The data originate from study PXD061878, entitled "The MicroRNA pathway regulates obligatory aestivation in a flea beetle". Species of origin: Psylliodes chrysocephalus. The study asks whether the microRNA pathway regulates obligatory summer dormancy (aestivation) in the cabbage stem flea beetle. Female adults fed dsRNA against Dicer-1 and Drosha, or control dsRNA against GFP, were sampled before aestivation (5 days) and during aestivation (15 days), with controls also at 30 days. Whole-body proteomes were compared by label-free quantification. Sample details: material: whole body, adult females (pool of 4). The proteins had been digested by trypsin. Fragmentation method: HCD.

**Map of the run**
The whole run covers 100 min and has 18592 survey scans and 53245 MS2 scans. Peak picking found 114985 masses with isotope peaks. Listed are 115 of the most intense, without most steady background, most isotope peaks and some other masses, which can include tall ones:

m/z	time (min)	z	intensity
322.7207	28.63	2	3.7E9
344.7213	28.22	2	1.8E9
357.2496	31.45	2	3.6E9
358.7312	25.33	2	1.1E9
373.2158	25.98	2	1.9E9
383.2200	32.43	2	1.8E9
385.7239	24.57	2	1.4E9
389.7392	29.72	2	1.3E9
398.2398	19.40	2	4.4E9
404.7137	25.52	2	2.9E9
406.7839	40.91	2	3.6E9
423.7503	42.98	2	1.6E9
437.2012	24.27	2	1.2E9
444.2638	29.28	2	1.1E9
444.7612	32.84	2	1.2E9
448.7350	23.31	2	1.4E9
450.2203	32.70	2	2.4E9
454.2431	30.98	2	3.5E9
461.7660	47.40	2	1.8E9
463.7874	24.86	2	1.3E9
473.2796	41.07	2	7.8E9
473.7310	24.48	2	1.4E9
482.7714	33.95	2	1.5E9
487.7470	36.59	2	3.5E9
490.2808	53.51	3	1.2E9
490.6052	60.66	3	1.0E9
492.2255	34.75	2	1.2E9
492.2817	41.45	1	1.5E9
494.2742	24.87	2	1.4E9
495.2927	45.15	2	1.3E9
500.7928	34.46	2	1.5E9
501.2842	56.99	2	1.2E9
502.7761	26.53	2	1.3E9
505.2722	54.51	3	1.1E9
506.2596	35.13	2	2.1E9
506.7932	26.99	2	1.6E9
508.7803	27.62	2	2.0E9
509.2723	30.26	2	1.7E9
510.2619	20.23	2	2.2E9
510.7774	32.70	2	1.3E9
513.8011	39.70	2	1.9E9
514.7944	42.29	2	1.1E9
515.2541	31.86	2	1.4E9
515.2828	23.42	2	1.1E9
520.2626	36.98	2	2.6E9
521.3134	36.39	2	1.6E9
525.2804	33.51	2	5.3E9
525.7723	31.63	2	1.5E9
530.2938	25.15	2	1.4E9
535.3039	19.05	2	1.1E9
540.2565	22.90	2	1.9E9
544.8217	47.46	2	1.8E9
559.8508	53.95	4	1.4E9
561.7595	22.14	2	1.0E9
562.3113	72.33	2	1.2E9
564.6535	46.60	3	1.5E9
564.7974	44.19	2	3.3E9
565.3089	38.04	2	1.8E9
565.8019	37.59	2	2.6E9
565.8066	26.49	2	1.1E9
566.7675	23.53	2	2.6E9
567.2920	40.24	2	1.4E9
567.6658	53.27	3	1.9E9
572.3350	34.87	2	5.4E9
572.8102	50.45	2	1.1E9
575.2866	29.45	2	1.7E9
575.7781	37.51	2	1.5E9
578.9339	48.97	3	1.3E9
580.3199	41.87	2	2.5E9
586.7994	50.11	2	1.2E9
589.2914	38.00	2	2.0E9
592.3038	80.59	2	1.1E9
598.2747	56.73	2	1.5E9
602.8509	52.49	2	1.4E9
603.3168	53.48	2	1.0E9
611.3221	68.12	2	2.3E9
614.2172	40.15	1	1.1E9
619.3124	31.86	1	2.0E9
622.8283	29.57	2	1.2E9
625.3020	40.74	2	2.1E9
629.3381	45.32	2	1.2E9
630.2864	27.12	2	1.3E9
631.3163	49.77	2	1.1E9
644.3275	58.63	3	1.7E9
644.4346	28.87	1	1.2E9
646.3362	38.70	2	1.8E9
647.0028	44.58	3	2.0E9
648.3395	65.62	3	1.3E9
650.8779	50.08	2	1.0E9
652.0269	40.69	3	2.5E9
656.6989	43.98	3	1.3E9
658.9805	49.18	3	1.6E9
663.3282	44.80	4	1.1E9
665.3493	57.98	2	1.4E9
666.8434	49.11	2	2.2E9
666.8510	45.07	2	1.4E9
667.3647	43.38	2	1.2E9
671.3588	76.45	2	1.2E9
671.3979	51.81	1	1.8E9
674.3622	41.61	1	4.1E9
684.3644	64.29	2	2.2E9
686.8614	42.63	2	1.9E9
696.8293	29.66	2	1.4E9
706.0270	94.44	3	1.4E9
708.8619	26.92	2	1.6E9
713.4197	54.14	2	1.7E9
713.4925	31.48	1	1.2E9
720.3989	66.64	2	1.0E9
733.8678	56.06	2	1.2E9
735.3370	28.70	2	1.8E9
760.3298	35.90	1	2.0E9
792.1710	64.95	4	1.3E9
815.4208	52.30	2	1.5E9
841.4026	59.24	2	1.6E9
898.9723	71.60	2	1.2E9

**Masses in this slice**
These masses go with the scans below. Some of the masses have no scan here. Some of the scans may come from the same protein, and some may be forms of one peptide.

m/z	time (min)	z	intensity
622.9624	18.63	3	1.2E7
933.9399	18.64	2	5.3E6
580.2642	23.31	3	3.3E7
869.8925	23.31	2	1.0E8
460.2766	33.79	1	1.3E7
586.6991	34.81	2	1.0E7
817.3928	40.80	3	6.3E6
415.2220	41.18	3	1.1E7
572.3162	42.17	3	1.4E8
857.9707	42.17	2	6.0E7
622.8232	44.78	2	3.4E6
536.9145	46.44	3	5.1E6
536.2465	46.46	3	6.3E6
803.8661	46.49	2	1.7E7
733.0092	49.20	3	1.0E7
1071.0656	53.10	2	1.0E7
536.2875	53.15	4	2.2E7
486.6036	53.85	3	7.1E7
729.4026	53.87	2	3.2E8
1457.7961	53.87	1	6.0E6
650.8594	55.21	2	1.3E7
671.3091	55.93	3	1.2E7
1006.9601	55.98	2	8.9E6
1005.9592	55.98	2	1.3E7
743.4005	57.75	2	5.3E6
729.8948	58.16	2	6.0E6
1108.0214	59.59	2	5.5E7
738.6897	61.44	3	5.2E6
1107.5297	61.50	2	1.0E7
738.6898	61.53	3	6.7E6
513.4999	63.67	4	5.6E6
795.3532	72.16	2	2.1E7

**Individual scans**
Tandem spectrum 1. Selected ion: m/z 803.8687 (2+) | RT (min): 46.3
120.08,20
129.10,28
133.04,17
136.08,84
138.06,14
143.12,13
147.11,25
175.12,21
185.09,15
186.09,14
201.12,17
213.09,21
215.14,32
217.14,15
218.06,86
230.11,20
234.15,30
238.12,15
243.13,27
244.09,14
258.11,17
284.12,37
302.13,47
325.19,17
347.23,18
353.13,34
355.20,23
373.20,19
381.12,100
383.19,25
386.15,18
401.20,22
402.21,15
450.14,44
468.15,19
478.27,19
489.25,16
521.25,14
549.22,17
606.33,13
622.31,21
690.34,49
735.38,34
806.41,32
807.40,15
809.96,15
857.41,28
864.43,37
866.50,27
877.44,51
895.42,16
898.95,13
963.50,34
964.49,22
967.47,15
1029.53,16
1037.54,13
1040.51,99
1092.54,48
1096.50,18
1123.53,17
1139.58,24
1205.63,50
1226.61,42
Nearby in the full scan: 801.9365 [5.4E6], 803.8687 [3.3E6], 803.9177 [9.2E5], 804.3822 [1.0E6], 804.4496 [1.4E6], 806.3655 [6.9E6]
Peak assignments:
129.10 y1-H2O
133.04 a1
136.08 Y immonium
147.11 y1
201.12 int. IS
218.06 b2
230.11 int. EQ-CO
234.15 y2
258.11 int. EQ
347.23 y3
353.13 a3
381.12 b3
450.14 b4-H2O
468.15 b4
478.27 y4
549.22 b5-H2O
606.33 y5
806.41 y7
877.44 y8
1040.51 y9
1139.58 y10
1226.61 y11
Ranking: {"C(+57.02)GYSVYAAEQMISK": "confident, 99%"}

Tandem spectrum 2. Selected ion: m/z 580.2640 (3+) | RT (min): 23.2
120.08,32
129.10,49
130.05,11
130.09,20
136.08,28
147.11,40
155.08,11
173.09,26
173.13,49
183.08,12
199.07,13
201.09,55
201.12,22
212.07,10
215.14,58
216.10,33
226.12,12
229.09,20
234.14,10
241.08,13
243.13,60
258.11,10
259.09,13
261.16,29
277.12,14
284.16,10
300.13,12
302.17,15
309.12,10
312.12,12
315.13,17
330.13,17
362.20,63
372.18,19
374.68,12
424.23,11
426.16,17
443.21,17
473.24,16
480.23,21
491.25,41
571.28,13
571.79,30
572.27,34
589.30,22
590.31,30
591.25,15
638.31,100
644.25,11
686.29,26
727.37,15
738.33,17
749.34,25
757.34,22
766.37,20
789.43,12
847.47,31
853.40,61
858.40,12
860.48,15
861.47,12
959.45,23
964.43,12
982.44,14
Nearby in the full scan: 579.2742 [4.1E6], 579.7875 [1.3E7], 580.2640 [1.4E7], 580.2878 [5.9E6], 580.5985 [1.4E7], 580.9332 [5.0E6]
Peak assignments:
120.08 F immonium
129.10 y1-H2O
130.09 y1-NH3
147.11 y1
173.09 y3-NH3^2
183.08 int. EA-H2O
201.09 int. EA
215.14 a2
216.10 int. SQ
241.08 int. EE-H2O
243.13 b2
258.11 int. AEG
259.09 int. EE
261.16 y2
277.12 int. FE
312.12 int. EEA-H2O
315.13 int. AEGG
330.13 int. EEA
362.20 y3
372.18 b3
374.68 y6-H2O^2
443.21 b4
473.24 y4-H2O
491.25 y4
638.31 y5
686.29 b7
749.34 y6-NH3
757.34 b8
766.37 y6
853.40 y7
964.43 y8-H2O
982.44 y8
Ranking: {"LEEAEGGAESQFETNK": "confident, 99%"}

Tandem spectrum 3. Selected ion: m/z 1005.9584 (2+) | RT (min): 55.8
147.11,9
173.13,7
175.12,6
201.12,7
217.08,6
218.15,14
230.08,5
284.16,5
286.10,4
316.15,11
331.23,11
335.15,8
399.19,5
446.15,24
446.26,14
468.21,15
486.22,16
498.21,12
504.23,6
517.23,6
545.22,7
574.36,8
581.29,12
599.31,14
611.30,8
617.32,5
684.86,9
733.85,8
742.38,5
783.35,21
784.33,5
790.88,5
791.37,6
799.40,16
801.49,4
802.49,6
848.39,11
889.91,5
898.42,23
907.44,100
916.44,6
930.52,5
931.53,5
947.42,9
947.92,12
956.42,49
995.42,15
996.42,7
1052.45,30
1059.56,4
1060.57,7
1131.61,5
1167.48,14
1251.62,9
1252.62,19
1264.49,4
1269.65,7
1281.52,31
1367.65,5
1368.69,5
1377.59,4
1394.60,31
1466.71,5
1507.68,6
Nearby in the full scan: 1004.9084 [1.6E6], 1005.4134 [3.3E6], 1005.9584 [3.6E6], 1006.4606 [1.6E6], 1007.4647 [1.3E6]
Peak assignments:
173.13 a2
175.12 y1
201.12 b2
316.15 b3
335.15 y2
486.22 b5-H2O
498.21 y3
504.23 b5
599.31 b6-H2O
611.30 y4
617.32 b6
783.35 y6
848.39 y15^2
995.42 y8
1052.45 y9
1167.48 y10
1264.49 y11-NH3
1281.52 y11
1394.60 y12
1507.68 y13
Ranking: {"SLDSTILNDGPN(+0.98)GDIYC(+57.02)R": "confident, 98%"}

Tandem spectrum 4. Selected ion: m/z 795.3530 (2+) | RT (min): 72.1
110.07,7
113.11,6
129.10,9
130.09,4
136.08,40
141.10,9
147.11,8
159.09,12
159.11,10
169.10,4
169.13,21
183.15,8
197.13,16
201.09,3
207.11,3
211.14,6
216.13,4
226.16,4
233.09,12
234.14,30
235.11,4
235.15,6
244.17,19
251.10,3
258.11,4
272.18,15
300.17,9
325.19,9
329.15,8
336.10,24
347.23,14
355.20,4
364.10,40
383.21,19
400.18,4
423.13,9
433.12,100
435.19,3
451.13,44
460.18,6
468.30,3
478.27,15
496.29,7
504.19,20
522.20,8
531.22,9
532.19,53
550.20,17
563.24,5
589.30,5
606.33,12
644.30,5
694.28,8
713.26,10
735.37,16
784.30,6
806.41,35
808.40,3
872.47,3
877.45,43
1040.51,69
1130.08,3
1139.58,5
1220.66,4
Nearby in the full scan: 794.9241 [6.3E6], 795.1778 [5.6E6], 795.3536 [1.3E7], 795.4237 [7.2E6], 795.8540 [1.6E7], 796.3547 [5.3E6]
Compared with scan 1, the neutral mass is about 17.03 Da lighter. The peaks in common include that scan's y2, y3, y4, y5, y7, y8, y9 and y10. Shifted by that mass: scan 1's b3 to 364.10, b4 to 451.13.
Peak assignments:
129.10 y1-H2O
130.09 y1-NH3
136.08 Y immonium
147.11 y1
201.09 int. AE
207.11 int. YA-CO
216.13 y2-H2O
233.09 int. YS-H2O
234.14 y2
235.11 int. YA
251.10 int. YS
258.11 int. EQ
329.15 int. AEQ
336.10 a3
347.23 y3
364.10 b3
400.18 int. AAEQ
423.13 a4
433.12 b4-H2O
435.19 int. YAAE
451.13 b4
460.18 int. AEQM
478.27 y4
522.20 a5
532.19 b5-H2O
550.20 b5
589.30 y5-NH3
606.33 y5
713.26 b6
735.37 y6
784.30 b7
806.41 y7
877.45 y8
1040.51 y9
1139.58 y10
Ranking: {"C(+39.99)GYSVYAAEQMISK": "leaning, 70%", "something unlisted": "doubtful, 30%"}

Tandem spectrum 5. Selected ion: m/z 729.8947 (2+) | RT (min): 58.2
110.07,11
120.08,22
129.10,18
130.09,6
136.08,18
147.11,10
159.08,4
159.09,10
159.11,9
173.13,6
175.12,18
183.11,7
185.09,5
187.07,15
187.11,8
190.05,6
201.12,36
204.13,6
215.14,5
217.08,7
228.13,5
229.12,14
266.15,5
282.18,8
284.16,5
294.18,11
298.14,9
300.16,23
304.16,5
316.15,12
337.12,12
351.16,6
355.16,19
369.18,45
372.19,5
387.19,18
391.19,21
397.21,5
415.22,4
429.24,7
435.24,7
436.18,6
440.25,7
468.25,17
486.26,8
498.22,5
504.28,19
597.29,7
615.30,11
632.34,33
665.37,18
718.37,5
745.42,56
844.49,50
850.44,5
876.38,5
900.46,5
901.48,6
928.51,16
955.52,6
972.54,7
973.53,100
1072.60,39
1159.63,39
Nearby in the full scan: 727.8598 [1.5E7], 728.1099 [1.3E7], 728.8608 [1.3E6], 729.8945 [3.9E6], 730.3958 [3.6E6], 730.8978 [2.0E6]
Peak assignments:
159.08 a2
159.11 int. SV-CO
173.13 int. LS-CO
175.12 y1
183.11 int. LS-H2O
187.07 b2
187.11 int. SV
201.12 int. LS
217.08 int. SE
229.12 int. DL
298.14 int. DLS-H2O
300.16 b3
304.16 y2
316.15 int. DLS
369.18 b4-H2O
387.19 b4
391.19 y3
415.22 int. DLSV
429.24 int. LSVQ(+0.98)
468.25 b5-H2O
486.26 b5
504.28 y4
597.29 b6-H2O
615.30 b6
632.34 y5
745.42 y6
844.49 y7
973.53 y8
1072.60 y9
1159.63 y10
Ranking: {"ADLSVQ(+0.98)VIQLSER": "confident, 99%"}

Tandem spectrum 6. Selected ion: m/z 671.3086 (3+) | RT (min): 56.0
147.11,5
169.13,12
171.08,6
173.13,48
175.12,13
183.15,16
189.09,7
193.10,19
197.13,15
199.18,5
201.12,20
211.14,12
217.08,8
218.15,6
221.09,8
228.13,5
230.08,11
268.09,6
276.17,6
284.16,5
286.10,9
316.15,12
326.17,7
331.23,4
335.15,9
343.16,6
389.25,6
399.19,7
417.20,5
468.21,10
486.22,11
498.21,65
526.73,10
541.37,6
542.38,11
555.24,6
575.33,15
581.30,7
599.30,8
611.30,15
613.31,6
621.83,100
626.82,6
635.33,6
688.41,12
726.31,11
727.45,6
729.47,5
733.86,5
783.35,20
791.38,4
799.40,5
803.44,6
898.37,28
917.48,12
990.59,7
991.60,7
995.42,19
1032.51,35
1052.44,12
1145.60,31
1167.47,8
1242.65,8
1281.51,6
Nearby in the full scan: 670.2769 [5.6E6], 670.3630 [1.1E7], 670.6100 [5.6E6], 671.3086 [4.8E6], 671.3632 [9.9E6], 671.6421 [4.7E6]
Peak assignments:
173.13 a2
175.12 y1
201.12 b2
316.15 b3
335.15 y2
343.16 int. LND
417.20 int. LDST
486.22 b5-H2O
498.21 y3
526.73 y9^2
599.30 b6-H2O
611.30 y4
783.35 y6
898.37 y7
995.42 y8
1052.44 y9
1167.47 y10
1281.51 y11
Ranking: {"SLDSTILNDGPN(+0.98)GDIYC(+57.02)R picked at isotope +1": "fairly confident, 90%"}

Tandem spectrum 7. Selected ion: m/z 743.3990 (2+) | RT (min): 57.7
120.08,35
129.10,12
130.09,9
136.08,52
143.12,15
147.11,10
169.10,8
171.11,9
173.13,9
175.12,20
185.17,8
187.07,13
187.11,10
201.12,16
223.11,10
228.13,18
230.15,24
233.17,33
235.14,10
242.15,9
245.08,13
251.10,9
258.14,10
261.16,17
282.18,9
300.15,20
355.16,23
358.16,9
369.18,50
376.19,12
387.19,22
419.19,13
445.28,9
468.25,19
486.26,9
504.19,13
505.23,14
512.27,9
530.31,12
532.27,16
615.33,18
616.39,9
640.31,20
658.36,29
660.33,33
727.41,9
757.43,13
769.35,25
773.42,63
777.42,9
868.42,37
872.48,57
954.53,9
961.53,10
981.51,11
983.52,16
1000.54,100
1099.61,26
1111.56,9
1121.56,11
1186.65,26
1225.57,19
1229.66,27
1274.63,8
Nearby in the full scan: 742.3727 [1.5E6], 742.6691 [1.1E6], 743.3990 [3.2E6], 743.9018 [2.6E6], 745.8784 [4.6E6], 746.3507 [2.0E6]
Against scan 5, this peptide measures about 27.01 Da heavier. The peaks in common include scan 5's b2, b3, b4, b5 and y1. Moved by the same mass: scan 5's y8 to 1000.54, y9 to 1099.61, y10 to 1186.65.
Peak assignments:
169.10 int. SV-H2O
173.13 int. LS-CO
175.12 y1
187.07 b2
187.11 int. SV
201.12 int. LS
228.13 int. VQ
242.15 int. IQ
245.08 int. S(+27.99)E
300.15 b3
358.16 int. LS(+27.99)E
369.18 b4-H2O
387.19 b4
419.19 y3
468.25 b5-H2O
486.26 b5
532.27 y4
660.33 y5
773.42 y6
872.48 y7
954.53 b9
983.52 y8-NH3
1000.54 y8
1099.61 y9
1186.65 y10
Ranking: {"ADLSVQVIQLS(+27.99)ER": "fairly confident, 90%"}

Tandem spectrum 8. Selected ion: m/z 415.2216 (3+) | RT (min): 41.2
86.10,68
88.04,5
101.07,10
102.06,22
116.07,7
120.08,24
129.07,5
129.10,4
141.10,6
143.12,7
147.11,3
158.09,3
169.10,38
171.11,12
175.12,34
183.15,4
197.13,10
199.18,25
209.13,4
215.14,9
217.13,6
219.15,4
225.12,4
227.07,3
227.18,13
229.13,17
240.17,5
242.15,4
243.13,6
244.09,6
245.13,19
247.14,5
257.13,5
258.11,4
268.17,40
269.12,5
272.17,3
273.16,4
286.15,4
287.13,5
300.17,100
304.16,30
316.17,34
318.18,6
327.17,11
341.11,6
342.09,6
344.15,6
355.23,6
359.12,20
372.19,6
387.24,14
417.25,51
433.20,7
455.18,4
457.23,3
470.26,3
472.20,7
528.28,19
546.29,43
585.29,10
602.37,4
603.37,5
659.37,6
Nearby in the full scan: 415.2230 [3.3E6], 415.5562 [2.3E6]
Peak assignments:
86.10 L/I immonium
88.04 D immonium
101.07 Q immonium
102.06 E immonium
158.09 y1-NH3
175.12 y1
199.18 a2
209.13 y3^2
227.18 b2
286.15 y2-H2O
287.13 y2-NH3
304.16 y2
344.15 int. DDL
355.23 b3
359.12 int. QDD
417.25 y3
470.26 b4
472.20 int. LQDD
528.28 y4-H2O
546.29 y4
585.29 b5
659.37 y5
Ranking: {"LLQDDLEIER": "confident, 99%"}

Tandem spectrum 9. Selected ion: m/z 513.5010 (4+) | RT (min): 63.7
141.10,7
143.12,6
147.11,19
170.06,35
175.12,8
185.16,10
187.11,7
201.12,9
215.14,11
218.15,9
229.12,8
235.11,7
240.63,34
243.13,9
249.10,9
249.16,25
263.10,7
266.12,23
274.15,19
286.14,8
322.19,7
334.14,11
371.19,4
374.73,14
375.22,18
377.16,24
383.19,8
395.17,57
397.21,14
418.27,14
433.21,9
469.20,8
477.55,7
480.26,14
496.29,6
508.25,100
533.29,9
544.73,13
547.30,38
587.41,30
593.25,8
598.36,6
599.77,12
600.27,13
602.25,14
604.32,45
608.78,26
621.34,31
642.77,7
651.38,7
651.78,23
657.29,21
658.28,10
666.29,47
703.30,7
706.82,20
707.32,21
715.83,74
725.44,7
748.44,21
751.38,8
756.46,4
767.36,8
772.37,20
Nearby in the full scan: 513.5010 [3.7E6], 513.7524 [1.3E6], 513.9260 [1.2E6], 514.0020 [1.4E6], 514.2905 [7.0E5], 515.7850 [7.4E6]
Peak assignments:
147.11 y1
201.12 y2-NH3
215.14 int. EI-CO
218.15 y2
229.12 int. ID
235.11 int. DF-CO
243.13 int. EI
249.10 b2-NH3
263.10 int. DF
266.12 b2
371.19 int. QEI
377.16 b3-H2O
395.17 b3
418.27 y4
480.26 a4
508.25 b4
533.29 y5
599.77 y10-H2O^2
600.27 y10-NH3^2
608.78 y10^2
621.34 b5
657.29 y11-H2O^2
666.29 y11^2
703.30 b11^2
706.82 y12-H2O^2
707.32 y12-NH3^2
715.83 y12^2
772.37 y13^2
Ranking: {"HQEIIVDFQEQIDSLAK, carrying a potassium ion in place of a proton (+37.956 Da) at an undetermined site": "fairly confident, 90%"}

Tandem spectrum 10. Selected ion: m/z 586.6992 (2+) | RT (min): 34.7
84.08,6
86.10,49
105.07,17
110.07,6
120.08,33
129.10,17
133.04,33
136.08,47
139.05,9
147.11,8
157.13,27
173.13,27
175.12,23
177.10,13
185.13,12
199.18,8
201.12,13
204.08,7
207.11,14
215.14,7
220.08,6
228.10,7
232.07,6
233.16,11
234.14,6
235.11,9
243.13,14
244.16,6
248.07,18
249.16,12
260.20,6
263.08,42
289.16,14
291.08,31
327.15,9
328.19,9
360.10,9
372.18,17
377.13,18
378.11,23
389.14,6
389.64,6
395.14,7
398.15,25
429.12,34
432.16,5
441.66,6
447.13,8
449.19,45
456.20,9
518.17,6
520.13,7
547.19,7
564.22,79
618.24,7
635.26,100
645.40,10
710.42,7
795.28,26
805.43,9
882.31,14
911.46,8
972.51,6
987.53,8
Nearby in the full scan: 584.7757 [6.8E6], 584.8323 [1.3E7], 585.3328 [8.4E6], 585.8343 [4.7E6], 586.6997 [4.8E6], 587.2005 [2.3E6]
Peak assignments:
120.08 F immonium
133.04 C(cam) immonium
175.12 y1
204.08 int. C(+57.02)A-CO
207.11 int. FS-CO
220.08 int. SC(+57.02)-CO
232.07 int. C(+57.02)A
235.11 int. FS
248.07 int. SC(+57.02)
263.08 a2
289.16 y2
291.08 b2
360.10 b3-H2O
377.13 int. FSC(+57.02)-H2O
378.11 b3
389.14 y6-H2O^2
389.64 y6-NH3^2
395.14 int. FSC(+57.02)
398.15 y6^2
432.16 y3-NH3
441.66 y7^2
449.19 y3
520.13 b4-H2O
547.19 y4-NH3
564.22 y4
635.26 y5
795.28 y6
882.31 y7
Ranking: {"C(+39.99)FSC(+57.02)ADC(+57.02)NR": "leaning, 75%", "something unlisted": "doubtful, 25%"}

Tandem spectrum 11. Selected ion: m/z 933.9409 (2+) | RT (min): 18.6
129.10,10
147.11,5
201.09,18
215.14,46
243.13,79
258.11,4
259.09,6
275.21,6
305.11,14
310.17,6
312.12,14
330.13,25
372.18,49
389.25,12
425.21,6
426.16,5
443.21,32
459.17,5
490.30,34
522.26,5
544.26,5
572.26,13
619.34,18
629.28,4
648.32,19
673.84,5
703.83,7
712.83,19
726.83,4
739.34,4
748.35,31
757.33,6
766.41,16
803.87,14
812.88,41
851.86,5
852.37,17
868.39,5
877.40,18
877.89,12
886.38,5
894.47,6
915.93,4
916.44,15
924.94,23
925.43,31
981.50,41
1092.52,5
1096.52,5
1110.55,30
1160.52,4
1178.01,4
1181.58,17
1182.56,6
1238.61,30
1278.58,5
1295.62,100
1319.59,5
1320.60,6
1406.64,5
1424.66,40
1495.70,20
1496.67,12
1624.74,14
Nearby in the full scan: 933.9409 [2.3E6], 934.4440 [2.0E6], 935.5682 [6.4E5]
Against scan 2, the neutral mass is about 128.10 Da heavier. Shared peaks include that scan's b2, b3, b4, b8 and y1. Moved by the same mass: scan 2's y2 to 389.25 (y3 here), y3 to 490.30 (y4 here), y4 to 619.34 (y5 here), y5 to 766.41 (y6 here), y6 to 894.47 (y7 here).
Peak assignments:
129.10 y1-H2O
147.11 y1
201.09 int. EA
215.14 a2
243.13 b2
258.11 int. AEG
259.09 int. EE
275.21 y2
312.12 int. EEA-H2O
330.13 int. EEA
372.18 b3
389.25 y3
425.21 b4-H2O
443.21 b4
459.17 int. EEAE
490.30 y4
544.26 a5
572.26 b5
619.34 y5
629.28 b6
648.32 y12^2
703.83 y13-H2O^2
712.83 y13^2
748.35 y14^2
757.33 b8
766.41 y6
803.87 y15-H2O^2
812.88 y15^2
852.37 b16-NH3^2
868.39 y16-H2O^2
877.40 y16^2
886.38 b9
894.47 y7
924.94 parent-H2O^2
925.43 parent-NH3^2
981.50 y8
1092.52 y9-H2O
1110.55 y9
1181.58 y10
1238.61 y11
1278.58 y12-NH3
1295.62 y12
1406.64 y13-H2O
1424.66 y13
1495.70 y14
1624.74 y15
Ranking: {"LEEAEGGAESQFETNKK": "confident, 99%"}

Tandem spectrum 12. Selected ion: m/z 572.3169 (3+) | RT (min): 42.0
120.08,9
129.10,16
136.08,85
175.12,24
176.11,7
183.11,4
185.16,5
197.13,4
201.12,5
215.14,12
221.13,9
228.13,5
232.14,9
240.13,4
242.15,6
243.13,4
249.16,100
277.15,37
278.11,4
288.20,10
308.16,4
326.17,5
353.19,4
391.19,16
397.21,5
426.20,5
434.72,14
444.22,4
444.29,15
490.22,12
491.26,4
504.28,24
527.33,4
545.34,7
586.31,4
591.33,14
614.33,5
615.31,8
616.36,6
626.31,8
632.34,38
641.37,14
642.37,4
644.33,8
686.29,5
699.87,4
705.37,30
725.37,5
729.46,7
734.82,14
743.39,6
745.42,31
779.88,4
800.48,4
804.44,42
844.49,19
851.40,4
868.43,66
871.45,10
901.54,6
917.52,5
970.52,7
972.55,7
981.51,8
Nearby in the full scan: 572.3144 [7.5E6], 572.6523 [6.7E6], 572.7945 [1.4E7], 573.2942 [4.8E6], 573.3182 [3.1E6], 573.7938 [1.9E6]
Against scan 5, this peptide measures about 256.15 Da heavier. Shared peaks include that scan's y1, y3, y4, y5, y6 and y7. Moved by the same mass: that scan's b6 to 871.45 (b8 here).
Peak assignments:
175.12 y1
240.13 b2-H2O
308.16 y5-NH3^2
391.19 y3
426.20 b4-H2O
504.28 y4
614.33 y5-H2O
615.31 y5-NH3
626.31 b6-H2O
632.34 y5
644.33 b6
743.39 b7
745.42 y6
844.49 y7
871.45 b8
970.52 b9
972.55 y8
Ranking: {"EKADLSVQVIQLSER": "confident, 99%"}

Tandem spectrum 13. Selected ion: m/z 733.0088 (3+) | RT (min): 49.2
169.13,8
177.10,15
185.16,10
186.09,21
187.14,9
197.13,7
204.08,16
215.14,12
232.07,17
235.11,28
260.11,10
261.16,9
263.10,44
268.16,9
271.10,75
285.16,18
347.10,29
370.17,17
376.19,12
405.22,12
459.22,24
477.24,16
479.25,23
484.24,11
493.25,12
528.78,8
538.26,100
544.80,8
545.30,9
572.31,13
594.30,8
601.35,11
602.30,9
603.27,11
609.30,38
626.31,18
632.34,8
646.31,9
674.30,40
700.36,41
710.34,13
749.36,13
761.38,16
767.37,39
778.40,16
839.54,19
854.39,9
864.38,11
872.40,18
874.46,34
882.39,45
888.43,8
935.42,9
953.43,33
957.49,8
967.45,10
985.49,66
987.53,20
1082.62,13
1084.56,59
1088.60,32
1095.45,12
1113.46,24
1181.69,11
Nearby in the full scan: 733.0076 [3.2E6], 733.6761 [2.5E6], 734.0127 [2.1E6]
Peak assignments:
177.10 a2
187.14 int. TL-CO
197.13 int. TL-H2O
204.08 int. C(+57.02)A-CO
215.14 int. TL
232.07 int. C(+57.02)A
260.11 int. VC(+57.02)
268.16 int. PAV
271.10 y2
347.10 int. C(+57.02)AD
370.17 y3
405.22 int. PAVH
484.24 b10-H2O^2
493.25 b10^2
538.26 y5
603.27 b6
609.30 y6
646.31 a7
674.30 b7
710.34 y7
749.36 y8-H2O
767.37 y8
854.39 b9-H2O
864.38 y9-H2O
872.40 b9
882.39 y9
935.42 y10-H2O
953.43 y10
957.49 a10
985.49 b10
1084.56 b11
1095.45 y11-H2O
1113.46 y11
Ranking: {"GFGFGHAPTLVC(+57.02)ADGTAPAVHD": "confident, 99%"}

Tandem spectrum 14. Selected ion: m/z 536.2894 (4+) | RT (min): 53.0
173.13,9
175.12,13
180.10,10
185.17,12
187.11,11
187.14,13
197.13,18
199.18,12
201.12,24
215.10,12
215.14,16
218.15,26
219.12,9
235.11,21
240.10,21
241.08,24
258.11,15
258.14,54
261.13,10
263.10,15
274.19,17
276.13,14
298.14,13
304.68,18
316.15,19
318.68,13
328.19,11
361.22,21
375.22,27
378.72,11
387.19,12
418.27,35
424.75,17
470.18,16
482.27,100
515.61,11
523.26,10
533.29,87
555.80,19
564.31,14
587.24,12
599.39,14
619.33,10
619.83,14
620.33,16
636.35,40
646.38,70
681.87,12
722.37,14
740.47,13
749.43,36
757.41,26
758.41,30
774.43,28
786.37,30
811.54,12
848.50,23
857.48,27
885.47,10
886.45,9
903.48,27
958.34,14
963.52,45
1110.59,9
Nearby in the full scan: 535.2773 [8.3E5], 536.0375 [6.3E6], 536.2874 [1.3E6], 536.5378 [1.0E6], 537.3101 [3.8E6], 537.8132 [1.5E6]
Peak assignments:
187.11 int. VD-CO
201.12 y2-NH3
215.10 int. VD
218.15 y2
235.11 int. DF-CO
240.10 int. QE-H2O
258.11 int. QE
258.14 y5-H2O^2
263.10 int. DF
276.13 int. FQ
298.14 int. IDS-H2O
316.15 int. IDS
318.68 b5^2
328.19 int. IVD
375.22 b6^2
378.72 y7-H2O^2
387.19 int. DSLA
418.27 y4
424.75 b7^2
482.27 b8^2
523.26 b4
533.29 y5
555.80 b9^2
619.83 b10^2
620.33 b10^2 iso1
636.35 b5
646.38 y6
749.43 b6
757.41 y7-NH3
758.41 y7-NH3 iso1
774.43 y7
848.50 b7
885.47 y8-H2O
886.45 y8-NH3
903.48 y8
963.52 b8
1110.59 b9
Ranking: {"KHQEIIVDFQEQIDSLAK picked at isotope +1": "confident, 99%"}

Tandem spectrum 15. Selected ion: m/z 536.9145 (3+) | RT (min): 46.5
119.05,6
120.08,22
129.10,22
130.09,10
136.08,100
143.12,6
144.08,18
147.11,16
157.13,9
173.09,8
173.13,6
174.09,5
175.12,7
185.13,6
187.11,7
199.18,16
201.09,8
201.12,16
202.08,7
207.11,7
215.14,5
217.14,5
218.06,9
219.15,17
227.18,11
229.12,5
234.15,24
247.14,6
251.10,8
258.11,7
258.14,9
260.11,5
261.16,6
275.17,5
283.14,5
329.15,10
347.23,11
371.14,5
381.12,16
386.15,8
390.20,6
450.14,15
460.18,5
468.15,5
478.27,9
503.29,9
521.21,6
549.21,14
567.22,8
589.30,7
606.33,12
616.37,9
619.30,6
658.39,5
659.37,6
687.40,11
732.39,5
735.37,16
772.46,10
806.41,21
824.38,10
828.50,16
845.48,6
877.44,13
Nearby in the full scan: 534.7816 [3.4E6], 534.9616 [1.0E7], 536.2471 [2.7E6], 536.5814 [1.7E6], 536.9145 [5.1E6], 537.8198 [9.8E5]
Peak assignments:
129.10 y1-H2O
130.09 y1-NH3
136.08 Y immonium
147.11 y1
173.09 int. AE-CO
173.13 int. IS-CO
187.11 int. SV
201.09 int. AE
201.12 int. IS
218.06 b2
234.15 y2
251.10 int. YS
258.11 int. EQ
260.11 int. QM
329.15 int. AEQ
347.23 y3
381.12 b3
450.14 b4-H2O
460.18 int. AEQM
468.15 b4
478.27 y4
549.21 b5-H2O
567.22 b5
589.30 y5-NH3
606.33 y5
735.37 y6
806.41 y7
877.44 y8
Ranking: {"C(+57.02)GYSVYAAEQMISK picked at isotope +2": "confident, 99%"}

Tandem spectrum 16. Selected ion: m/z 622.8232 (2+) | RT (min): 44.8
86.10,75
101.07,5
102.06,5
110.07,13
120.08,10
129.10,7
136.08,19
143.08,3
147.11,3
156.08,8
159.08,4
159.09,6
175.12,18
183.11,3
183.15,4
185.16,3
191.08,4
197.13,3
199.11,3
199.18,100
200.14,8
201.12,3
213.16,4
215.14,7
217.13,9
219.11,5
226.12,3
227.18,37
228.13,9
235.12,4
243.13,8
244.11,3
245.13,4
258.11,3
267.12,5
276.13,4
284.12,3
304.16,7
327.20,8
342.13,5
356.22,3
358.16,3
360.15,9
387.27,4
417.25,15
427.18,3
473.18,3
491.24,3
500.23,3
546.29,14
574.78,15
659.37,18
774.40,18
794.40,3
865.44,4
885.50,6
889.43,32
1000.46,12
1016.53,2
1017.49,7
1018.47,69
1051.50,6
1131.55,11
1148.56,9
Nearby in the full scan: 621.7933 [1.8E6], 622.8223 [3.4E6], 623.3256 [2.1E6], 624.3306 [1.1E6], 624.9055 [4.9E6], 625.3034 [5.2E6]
Against scan 8, the neutral mass is about 0.99 Da heavier. The peaks in common include that scan's b2, y1, y2, y3, y4 and y5. Shifted by that mass: that scan's b3 to 356.22.
Peak assignments:
86.10 L/I immonium
102.06 E immonium
175.12 y1
199.18 a2
215.14 int. LQ(+0.98)-CO
227.18 b2
243.13 int. LQ(+0.98)
304.16 y2
356.22 b3
358.16 int. LQ(+0.98)D
417.25 y3
473.18 int. LQ(+0.98)DD
546.29 y4
659.37 y5
774.40 y6
889.43 y7
1000.46 y8-H2O
1018.47 y8
1131.55 y9
Ranking: {"LLQ(+0.98)DDLEIER": "confident, 99%"}

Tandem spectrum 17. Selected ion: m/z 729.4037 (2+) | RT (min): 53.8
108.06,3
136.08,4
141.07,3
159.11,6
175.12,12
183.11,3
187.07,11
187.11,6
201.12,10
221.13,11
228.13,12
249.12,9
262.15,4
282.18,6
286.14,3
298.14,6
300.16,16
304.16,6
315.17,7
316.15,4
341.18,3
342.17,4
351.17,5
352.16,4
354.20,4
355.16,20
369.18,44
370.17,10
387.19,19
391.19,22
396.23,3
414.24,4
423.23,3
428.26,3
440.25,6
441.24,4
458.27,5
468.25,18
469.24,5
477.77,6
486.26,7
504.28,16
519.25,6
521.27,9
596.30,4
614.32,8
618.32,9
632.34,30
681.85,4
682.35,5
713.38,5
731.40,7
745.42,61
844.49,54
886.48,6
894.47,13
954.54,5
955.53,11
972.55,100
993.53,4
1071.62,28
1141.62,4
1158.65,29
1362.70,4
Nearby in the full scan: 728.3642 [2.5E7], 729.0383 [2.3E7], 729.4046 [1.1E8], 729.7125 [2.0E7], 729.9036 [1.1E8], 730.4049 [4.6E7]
Relative to scan 5, this peptide measures about 0.98 Da lighter. Shared peaks include scan 5's b5, y1, y2, y3, y4, y5, y6 and y7. Shifted by that mass: that scan's b6 to 614.32, y8 to 972.55, y9 to 1071.62, y10 to 1158.65.
Peak assignments:
159.11 int. SV-CO
175.12 y1
183.11 int. LS-H2O
187.07 b2
187.11 int. SV
201.12 int. LS
228.13 int. VQ
298.14 int. DLS-H2O
300.16 b3
304.16 y2
315.17 int. SVQ
316.15 int. DLS
369.18 b4-H2O
387.19 b4
391.19 y3
468.25 b5-H2O
477.77 y8-H2O^2
486.26 b5
504.28 y4
596.30 b6-H2O
614.32 b6
632.34 y5
713.38 b7
745.42 y6
844.49 y7
955.53 y8-NH3
972.55 y8
1071.62 y9
1141.62 y10-NH3
1158.65 y10
Ranking: {"ADLSVQVIQLSER": "confident, 99%"}

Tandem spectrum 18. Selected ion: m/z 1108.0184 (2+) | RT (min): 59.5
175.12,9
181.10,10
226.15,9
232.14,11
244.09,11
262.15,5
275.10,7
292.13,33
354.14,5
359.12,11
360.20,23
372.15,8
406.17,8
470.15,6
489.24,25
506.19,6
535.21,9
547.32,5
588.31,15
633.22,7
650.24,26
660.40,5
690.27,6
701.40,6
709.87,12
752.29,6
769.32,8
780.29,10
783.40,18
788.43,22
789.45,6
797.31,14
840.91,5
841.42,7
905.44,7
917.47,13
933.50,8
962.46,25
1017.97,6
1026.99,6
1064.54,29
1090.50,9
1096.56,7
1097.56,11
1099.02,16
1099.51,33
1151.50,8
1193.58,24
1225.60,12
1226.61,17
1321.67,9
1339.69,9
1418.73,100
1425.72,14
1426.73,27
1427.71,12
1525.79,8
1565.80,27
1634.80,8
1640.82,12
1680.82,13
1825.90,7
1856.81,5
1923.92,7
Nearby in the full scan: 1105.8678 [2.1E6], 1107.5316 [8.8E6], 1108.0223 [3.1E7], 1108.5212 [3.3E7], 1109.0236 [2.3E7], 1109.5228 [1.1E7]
Peak assignments: no ion series assigned
Ranking: no reliable match

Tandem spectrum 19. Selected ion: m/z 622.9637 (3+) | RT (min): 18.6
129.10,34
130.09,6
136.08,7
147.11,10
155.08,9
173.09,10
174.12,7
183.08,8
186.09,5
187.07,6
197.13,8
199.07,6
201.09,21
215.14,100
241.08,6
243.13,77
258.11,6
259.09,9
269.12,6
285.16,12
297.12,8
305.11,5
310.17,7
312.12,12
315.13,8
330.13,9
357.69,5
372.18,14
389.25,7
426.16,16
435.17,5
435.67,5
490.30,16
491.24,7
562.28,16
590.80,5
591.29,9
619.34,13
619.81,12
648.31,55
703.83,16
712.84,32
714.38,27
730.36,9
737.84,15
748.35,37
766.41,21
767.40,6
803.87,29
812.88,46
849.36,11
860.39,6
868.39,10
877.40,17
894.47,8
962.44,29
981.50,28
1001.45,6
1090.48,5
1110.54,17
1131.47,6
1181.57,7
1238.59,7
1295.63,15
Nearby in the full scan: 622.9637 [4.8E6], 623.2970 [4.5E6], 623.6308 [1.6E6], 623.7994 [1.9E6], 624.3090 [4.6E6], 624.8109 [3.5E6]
The same neutral mass as scan 11, in a different charge state and at about the same time. Shared peaks include scan 11's y10, y11, y12, y12^2, y13^2, y14^2, y15^2 and y16^2.
Peak assignments:
129.10 y1-H2O
130.09 y1-NH3
147.11 y1
173.09 int. EA-CO
183.08 int. EA-H2O
186.09 int. GGA
187.07 int. EG
201.09 int. EA
215.14 a2
241.08 int. EE-H2O
243.13 b2
258.11 int. AEG
259.09 int. EE
310.17 y5^2
312.12 int. EEA-H2O
315.13 int. AEGG
330.13 int. EEA
372.18 b3
389.25 y3
490.30 y4
591.29 y10^2
619.34 y5
619.81 y11^2
648.31 y12^2
703.83 y13-H2O^2
712.84 y13^2
748.35 y14^2
766.41 y6
803.87 y15-H2O^2
812.88 y15^2
868.39 y16-H2O^2
877.40 y16^2
894.47 y7
981.50 y8
1110.54 y9
1181.57 y10
1238.59 y11
1295.63 y12
Ranking: {"LEEAEGGAESQFETNKK": "confident, 99%"}

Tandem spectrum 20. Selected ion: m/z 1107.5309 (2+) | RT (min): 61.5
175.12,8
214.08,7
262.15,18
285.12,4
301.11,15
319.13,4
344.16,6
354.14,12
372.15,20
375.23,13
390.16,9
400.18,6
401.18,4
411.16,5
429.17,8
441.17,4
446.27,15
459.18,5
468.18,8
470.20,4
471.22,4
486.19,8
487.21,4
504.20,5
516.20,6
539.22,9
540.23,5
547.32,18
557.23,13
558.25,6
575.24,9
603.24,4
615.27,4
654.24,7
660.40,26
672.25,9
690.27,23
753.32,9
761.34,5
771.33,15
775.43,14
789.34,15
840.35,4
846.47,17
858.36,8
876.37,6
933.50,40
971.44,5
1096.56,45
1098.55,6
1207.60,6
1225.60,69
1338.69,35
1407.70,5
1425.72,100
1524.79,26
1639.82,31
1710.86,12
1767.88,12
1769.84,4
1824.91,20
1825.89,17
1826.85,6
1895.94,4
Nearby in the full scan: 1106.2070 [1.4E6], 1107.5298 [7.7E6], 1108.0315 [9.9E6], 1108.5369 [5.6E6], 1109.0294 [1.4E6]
Peak assignments:
175.12 y1
214.08 b3-H2O
262.15 y2
301.11 b4-H2O
319.13 b4
372.15 b5-H2O
375.23 y3
390.16 b5
429.17 b6-H2O
446.27 y4
486.19 b7-H2O
504.20 b7
547.32 y5
557.23 b8-H2O
575.24 b8
660.40 y6
672.25 b9-H2O
690.27 b9
761.34 a10
771.33 b10-H2O
775.43 y7
789.34 b10
846.47 y8
858.36 b11-H2O
876.37 b11
933.50 y9
971.44 b12-H2O
1096.56 y10
1207.60 y11-H2O
1225.60 y11
1338.69 y12
1407.70 y13-H2O
1425.72 y13
1524.79 y14
1639.82 y15
1710.86 y16
1767.88 y17
1824.91 y18
1895.94 y19
Ranking: {"SSGSAGGADVSIEYSADLTALSR": "confident, 99%"}

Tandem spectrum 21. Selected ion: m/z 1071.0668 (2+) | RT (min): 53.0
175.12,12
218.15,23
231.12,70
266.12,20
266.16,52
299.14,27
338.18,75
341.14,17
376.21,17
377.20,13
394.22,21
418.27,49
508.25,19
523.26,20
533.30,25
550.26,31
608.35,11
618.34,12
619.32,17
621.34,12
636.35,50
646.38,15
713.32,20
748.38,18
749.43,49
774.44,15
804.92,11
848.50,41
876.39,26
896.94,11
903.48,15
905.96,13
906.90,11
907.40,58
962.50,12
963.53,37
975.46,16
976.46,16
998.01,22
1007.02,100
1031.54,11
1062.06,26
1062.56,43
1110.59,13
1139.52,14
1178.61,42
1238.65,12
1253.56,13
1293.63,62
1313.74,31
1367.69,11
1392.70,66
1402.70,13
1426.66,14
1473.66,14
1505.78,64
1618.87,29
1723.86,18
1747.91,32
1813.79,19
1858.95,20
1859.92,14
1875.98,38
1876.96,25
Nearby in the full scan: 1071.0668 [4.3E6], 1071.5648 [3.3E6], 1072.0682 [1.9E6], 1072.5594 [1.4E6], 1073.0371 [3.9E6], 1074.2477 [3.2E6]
Relative to scan 9, this peptide measures about 90.14 Da heavier. The peaks in common include that scan's y2 and y4. Shifted by that mass, divided by the ion's charge: that scan's b11^2 to 748.38 (b12^2 here).
Peak assignments:
218.15 y2
266.12 int. HQ
266.16 b2
376.21 b3-H2O
377.20 b3-NH3
394.22 b3
418.27 y4
508.25 int. HQEI
523.26 b4
608.35 a5
618.34 b5-H2O
619.32 b5-NH3
636.35 b5
646.38 y6
748.38 b12^2
749.43 b6
774.44 y7
804.92 b13^2
848.50 b7
896.94 b15-H2O^2
903.48 y8
905.96 b15^2
962.50 b16^2
963.53 b8
998.01 b17^2
1007.02 y17^2
1031.54 y9
1062.06 parent-H2O^2
1062.56 parent-NH3^2
1110.59 b9
1178.61 y10
1238.65 b10
1293.63 y11
1367.69 b11
1392.70 y12
1505.78 y13
1618.87 y14
1723.86 b14
1747.91 y15
1858.95 y16-NH3
1875.98 y16
Ranking: {"KHQEIIVDFQEQIDSLAK": "confident, 99%"}

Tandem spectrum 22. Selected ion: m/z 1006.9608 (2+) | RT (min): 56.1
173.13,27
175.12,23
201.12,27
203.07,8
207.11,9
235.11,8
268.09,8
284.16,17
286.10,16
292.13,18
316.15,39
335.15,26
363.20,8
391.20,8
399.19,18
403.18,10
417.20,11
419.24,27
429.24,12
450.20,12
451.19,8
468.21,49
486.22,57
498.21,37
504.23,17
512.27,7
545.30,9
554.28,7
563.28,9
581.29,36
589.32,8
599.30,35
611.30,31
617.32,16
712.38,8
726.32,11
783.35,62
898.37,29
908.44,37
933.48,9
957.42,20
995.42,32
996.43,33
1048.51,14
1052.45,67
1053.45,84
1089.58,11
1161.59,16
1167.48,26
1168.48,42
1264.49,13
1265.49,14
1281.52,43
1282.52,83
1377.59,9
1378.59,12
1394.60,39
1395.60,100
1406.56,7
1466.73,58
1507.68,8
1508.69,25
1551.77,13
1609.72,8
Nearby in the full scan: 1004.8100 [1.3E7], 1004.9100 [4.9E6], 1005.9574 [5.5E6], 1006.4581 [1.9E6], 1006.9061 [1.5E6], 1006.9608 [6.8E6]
Peak assignments:
173.13 a2
175.12 y1
201.12 b2
203.07 int. DS
316.15 b3
335.15 y2
403.18 b4
417.20 int. LDST
486.22 b5-H2O
498.21 y3
504.23 b5
589.32 a6
599.30 b6-H2O
611.30 y4
617.32 b6
712.38 b7-H2O
726.32 y5
783.35 y6
898.37 y7
995.42 y8
996.43 y8 iso1
1052.45 y9
1053.45 y9 iso1
1167.48 y10
1168.48 y10 iso1
1264.49 y11-NH3
1265.49 y11-NH3 iso1
1281.52 y11
1282.52 y11 iso1
1394.60 y12
1395.60 y12 iso1
1507.68 y13
1508.69 y13 iso1
Ranking: {"SLDSTILNDGPN(+0.98)GDIYC(+57.02)R picked at isotope +2": "fairly confident, 90%"}

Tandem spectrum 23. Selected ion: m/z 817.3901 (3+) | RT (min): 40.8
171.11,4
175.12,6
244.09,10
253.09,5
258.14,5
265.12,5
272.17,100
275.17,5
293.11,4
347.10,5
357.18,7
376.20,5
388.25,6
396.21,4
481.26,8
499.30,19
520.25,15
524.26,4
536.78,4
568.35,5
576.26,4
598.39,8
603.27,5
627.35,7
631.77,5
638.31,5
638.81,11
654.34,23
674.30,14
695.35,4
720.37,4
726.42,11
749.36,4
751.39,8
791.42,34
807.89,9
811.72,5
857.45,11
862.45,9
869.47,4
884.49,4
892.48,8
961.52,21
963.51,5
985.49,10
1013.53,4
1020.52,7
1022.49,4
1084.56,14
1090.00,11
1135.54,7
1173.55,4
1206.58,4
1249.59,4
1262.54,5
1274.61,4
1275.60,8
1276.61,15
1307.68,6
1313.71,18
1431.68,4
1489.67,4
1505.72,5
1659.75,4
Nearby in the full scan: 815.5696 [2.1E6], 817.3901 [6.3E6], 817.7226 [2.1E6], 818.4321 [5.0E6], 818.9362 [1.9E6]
Relative to scan 13, the neutral mass is about 253.14 Da heavier. Recurring here: scan 13's b6, b7, b10 and b11. Shifted by that mass: that scan's y2 to 524.26 (y4 here), y5 to 791.42 (y7 here), y6 to 862.45 (y8 here), y7 to 963.51 (y9 here), y8 to 1020.52 (y10 here).
Peak assignments:
171.11 int. AV
175.12 y1
244.09 int. ADG
253.09 int. HD
272.17 y2
347.10 int. C(+57.02)AD
396.21 y7^2
520.25 int. PAVHD
524.26 y4
603.27 b6
674.30 b7
749.36 y22^3
791.42 y7
811.72 parent-NH3^3
862.45 y8
963.51 y9
985.49 b10
1020.52 y10
1084.56 b11
1090.00 b22^2
1135.54 y11
1206.58 y12
1659.75 b17
Ranking: {"GFGFGHAPTLVC(+57.02)ADGTAPAVHDPR": "confident, 99%"}

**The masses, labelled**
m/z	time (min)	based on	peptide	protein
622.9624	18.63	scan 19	LEEAEGGAESQFETNKK	Paramyosin (A0A9P0GES1)
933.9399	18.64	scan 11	LEEAEGGAESQFETNKK	Paramyosin (A0A9P0GES1)
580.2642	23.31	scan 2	LEEAEGGAESQFETNK	Paramyosin (A0A9P0GES1)
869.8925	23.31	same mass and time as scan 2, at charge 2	LEEAEGGAESQFETNK	Paramyosin (A0A9P0GES1)
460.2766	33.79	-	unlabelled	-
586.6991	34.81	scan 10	C(+39.99)FSC(+57.02)ADC(+57.02)NR (uncertain)	LIM zinc-binding domain-containing protein (A0A9P0CQ77), if the peptide is right
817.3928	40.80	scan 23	GFGFGHAPTLVC(+57.02)ADGTAPAVHDPR	LIM zinc-binding domain-containing protein (A0A9P0CQ77)
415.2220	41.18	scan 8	LLQDDLEIER	Paramyosin (A0A9P0GES1)
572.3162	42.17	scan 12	EKADLSVQVIQLSER	Paramyosin (A0A9P0GES1)
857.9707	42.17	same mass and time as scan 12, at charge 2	EKADLSVQVIQLSER	Paramyosin (A0A9P0GES1)
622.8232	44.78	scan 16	LLQ(+0.98)DDLEIER	Paramyosin (A0A9P0GES1)
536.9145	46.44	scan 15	C(+57.02)GYSVYAAEQMISK picked at isotope +2	LIM zinc-binding domain-containing protein (A0A9P0CQ77)
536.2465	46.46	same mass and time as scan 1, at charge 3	C(+57.02)GYSVYAAEQMISK	LIM zinc-binding domain-containing protein (A0A9P0CQ77)
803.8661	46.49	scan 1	C(+57.02)GYSVYAAEQMISK	LIM zinc-binding domain-containing protein (A0A9P0CQ77)
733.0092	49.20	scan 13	GFGFGHAPTLVC(+57.02)ADGTAPAVHD	LIM zinc-binding domain-containing protein (A0A9P0CQ77)
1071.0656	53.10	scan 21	KHQEIIVDFQEQIDSLAK	Paramyosin (A0A9P0GES1)
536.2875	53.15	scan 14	KHQEIIVDFQEQIDSLAK picked at isotope +1	Paramyosin (A0A9P0GES1)
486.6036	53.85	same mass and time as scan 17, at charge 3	ADLSVQVIQLSER	Paramyosin (A0A9P0GES1)
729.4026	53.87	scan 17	ADLSVQVIQLSER	Paramyosin (A0A9P0GES1)
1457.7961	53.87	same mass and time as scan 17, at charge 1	ADLSVQVIQLSER	Paramyosin (A0A9P0GES1)
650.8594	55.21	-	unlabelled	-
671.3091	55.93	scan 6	SLDSTILNDGPN(+0.98)GDIYC(+57.02)R picked at isotope +1	LIM zinc-binding domain-containing protein (A0A9P0CQ77)
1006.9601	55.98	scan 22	SLDSTILNDGPN(+0.98)GDIYC(+57.02)R picked at isotope +2	LIM zinc-binding domain-containing protein (A0A9P0CQ77)
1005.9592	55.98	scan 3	SLDSTILNDGPN(+0.98)GDIYC(+57.02)R	LIM zinc-binding domain-containing protein (A0A9P0CQ77)
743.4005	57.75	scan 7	ADLSVQVIQLS(+27.99)ER	Paramyosin (A0A9P0GES1)
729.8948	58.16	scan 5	ADLSVQ(+0.98)VIQLSER	Paramyosin (A0A9P0GES1)
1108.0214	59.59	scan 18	unlabelled	-
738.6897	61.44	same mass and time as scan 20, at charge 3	SSGSAGGADVSIEYSADLTALSR	Paramyosin (A0A9P0GES1)
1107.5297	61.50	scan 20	SSGSAGGADVSIEYSADLTALSR	Paramyosin (A0A9P0GES1)
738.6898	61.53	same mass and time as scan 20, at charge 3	SSGSAGGADVSIEYSADLTALSR	Paramyosin (A0A9P0GES1)
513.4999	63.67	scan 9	HQEIIVDFQEQIDSLAK with a potassium ion in place of a proton (+37.956 Da); the site is not settled	Paramyosin (A0A9P0GES1)
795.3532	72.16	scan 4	C(+39.99)GYSVYAAEQMISK (uncertain)	LIM zinc-binding domain-containing protein (A0A9P0CQ77), if the peptide is right

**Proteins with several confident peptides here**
- Scans 1, 3, 6, 13, 15, 22 and 23: 4 peptides of LIM zinc-binding domain-containing protein (PSYICH_LOCUS7590, A0A9P0CQ77). These scans cover residues 381-404, 420-433 and 450-467 of its 491 residues. Scans 4 and 10 may belong here too.
- Scans 2, 5, 7, 8, 9, 11, 12, 14, 16, 17, 19, 20 and 21: 8 peptides of Paramyosin (PSYICH_LOCUS13448, A0A9P0GES1). These scans cover residues 16-38, 45-54, 63-94 and 123-140 of its 878 residues.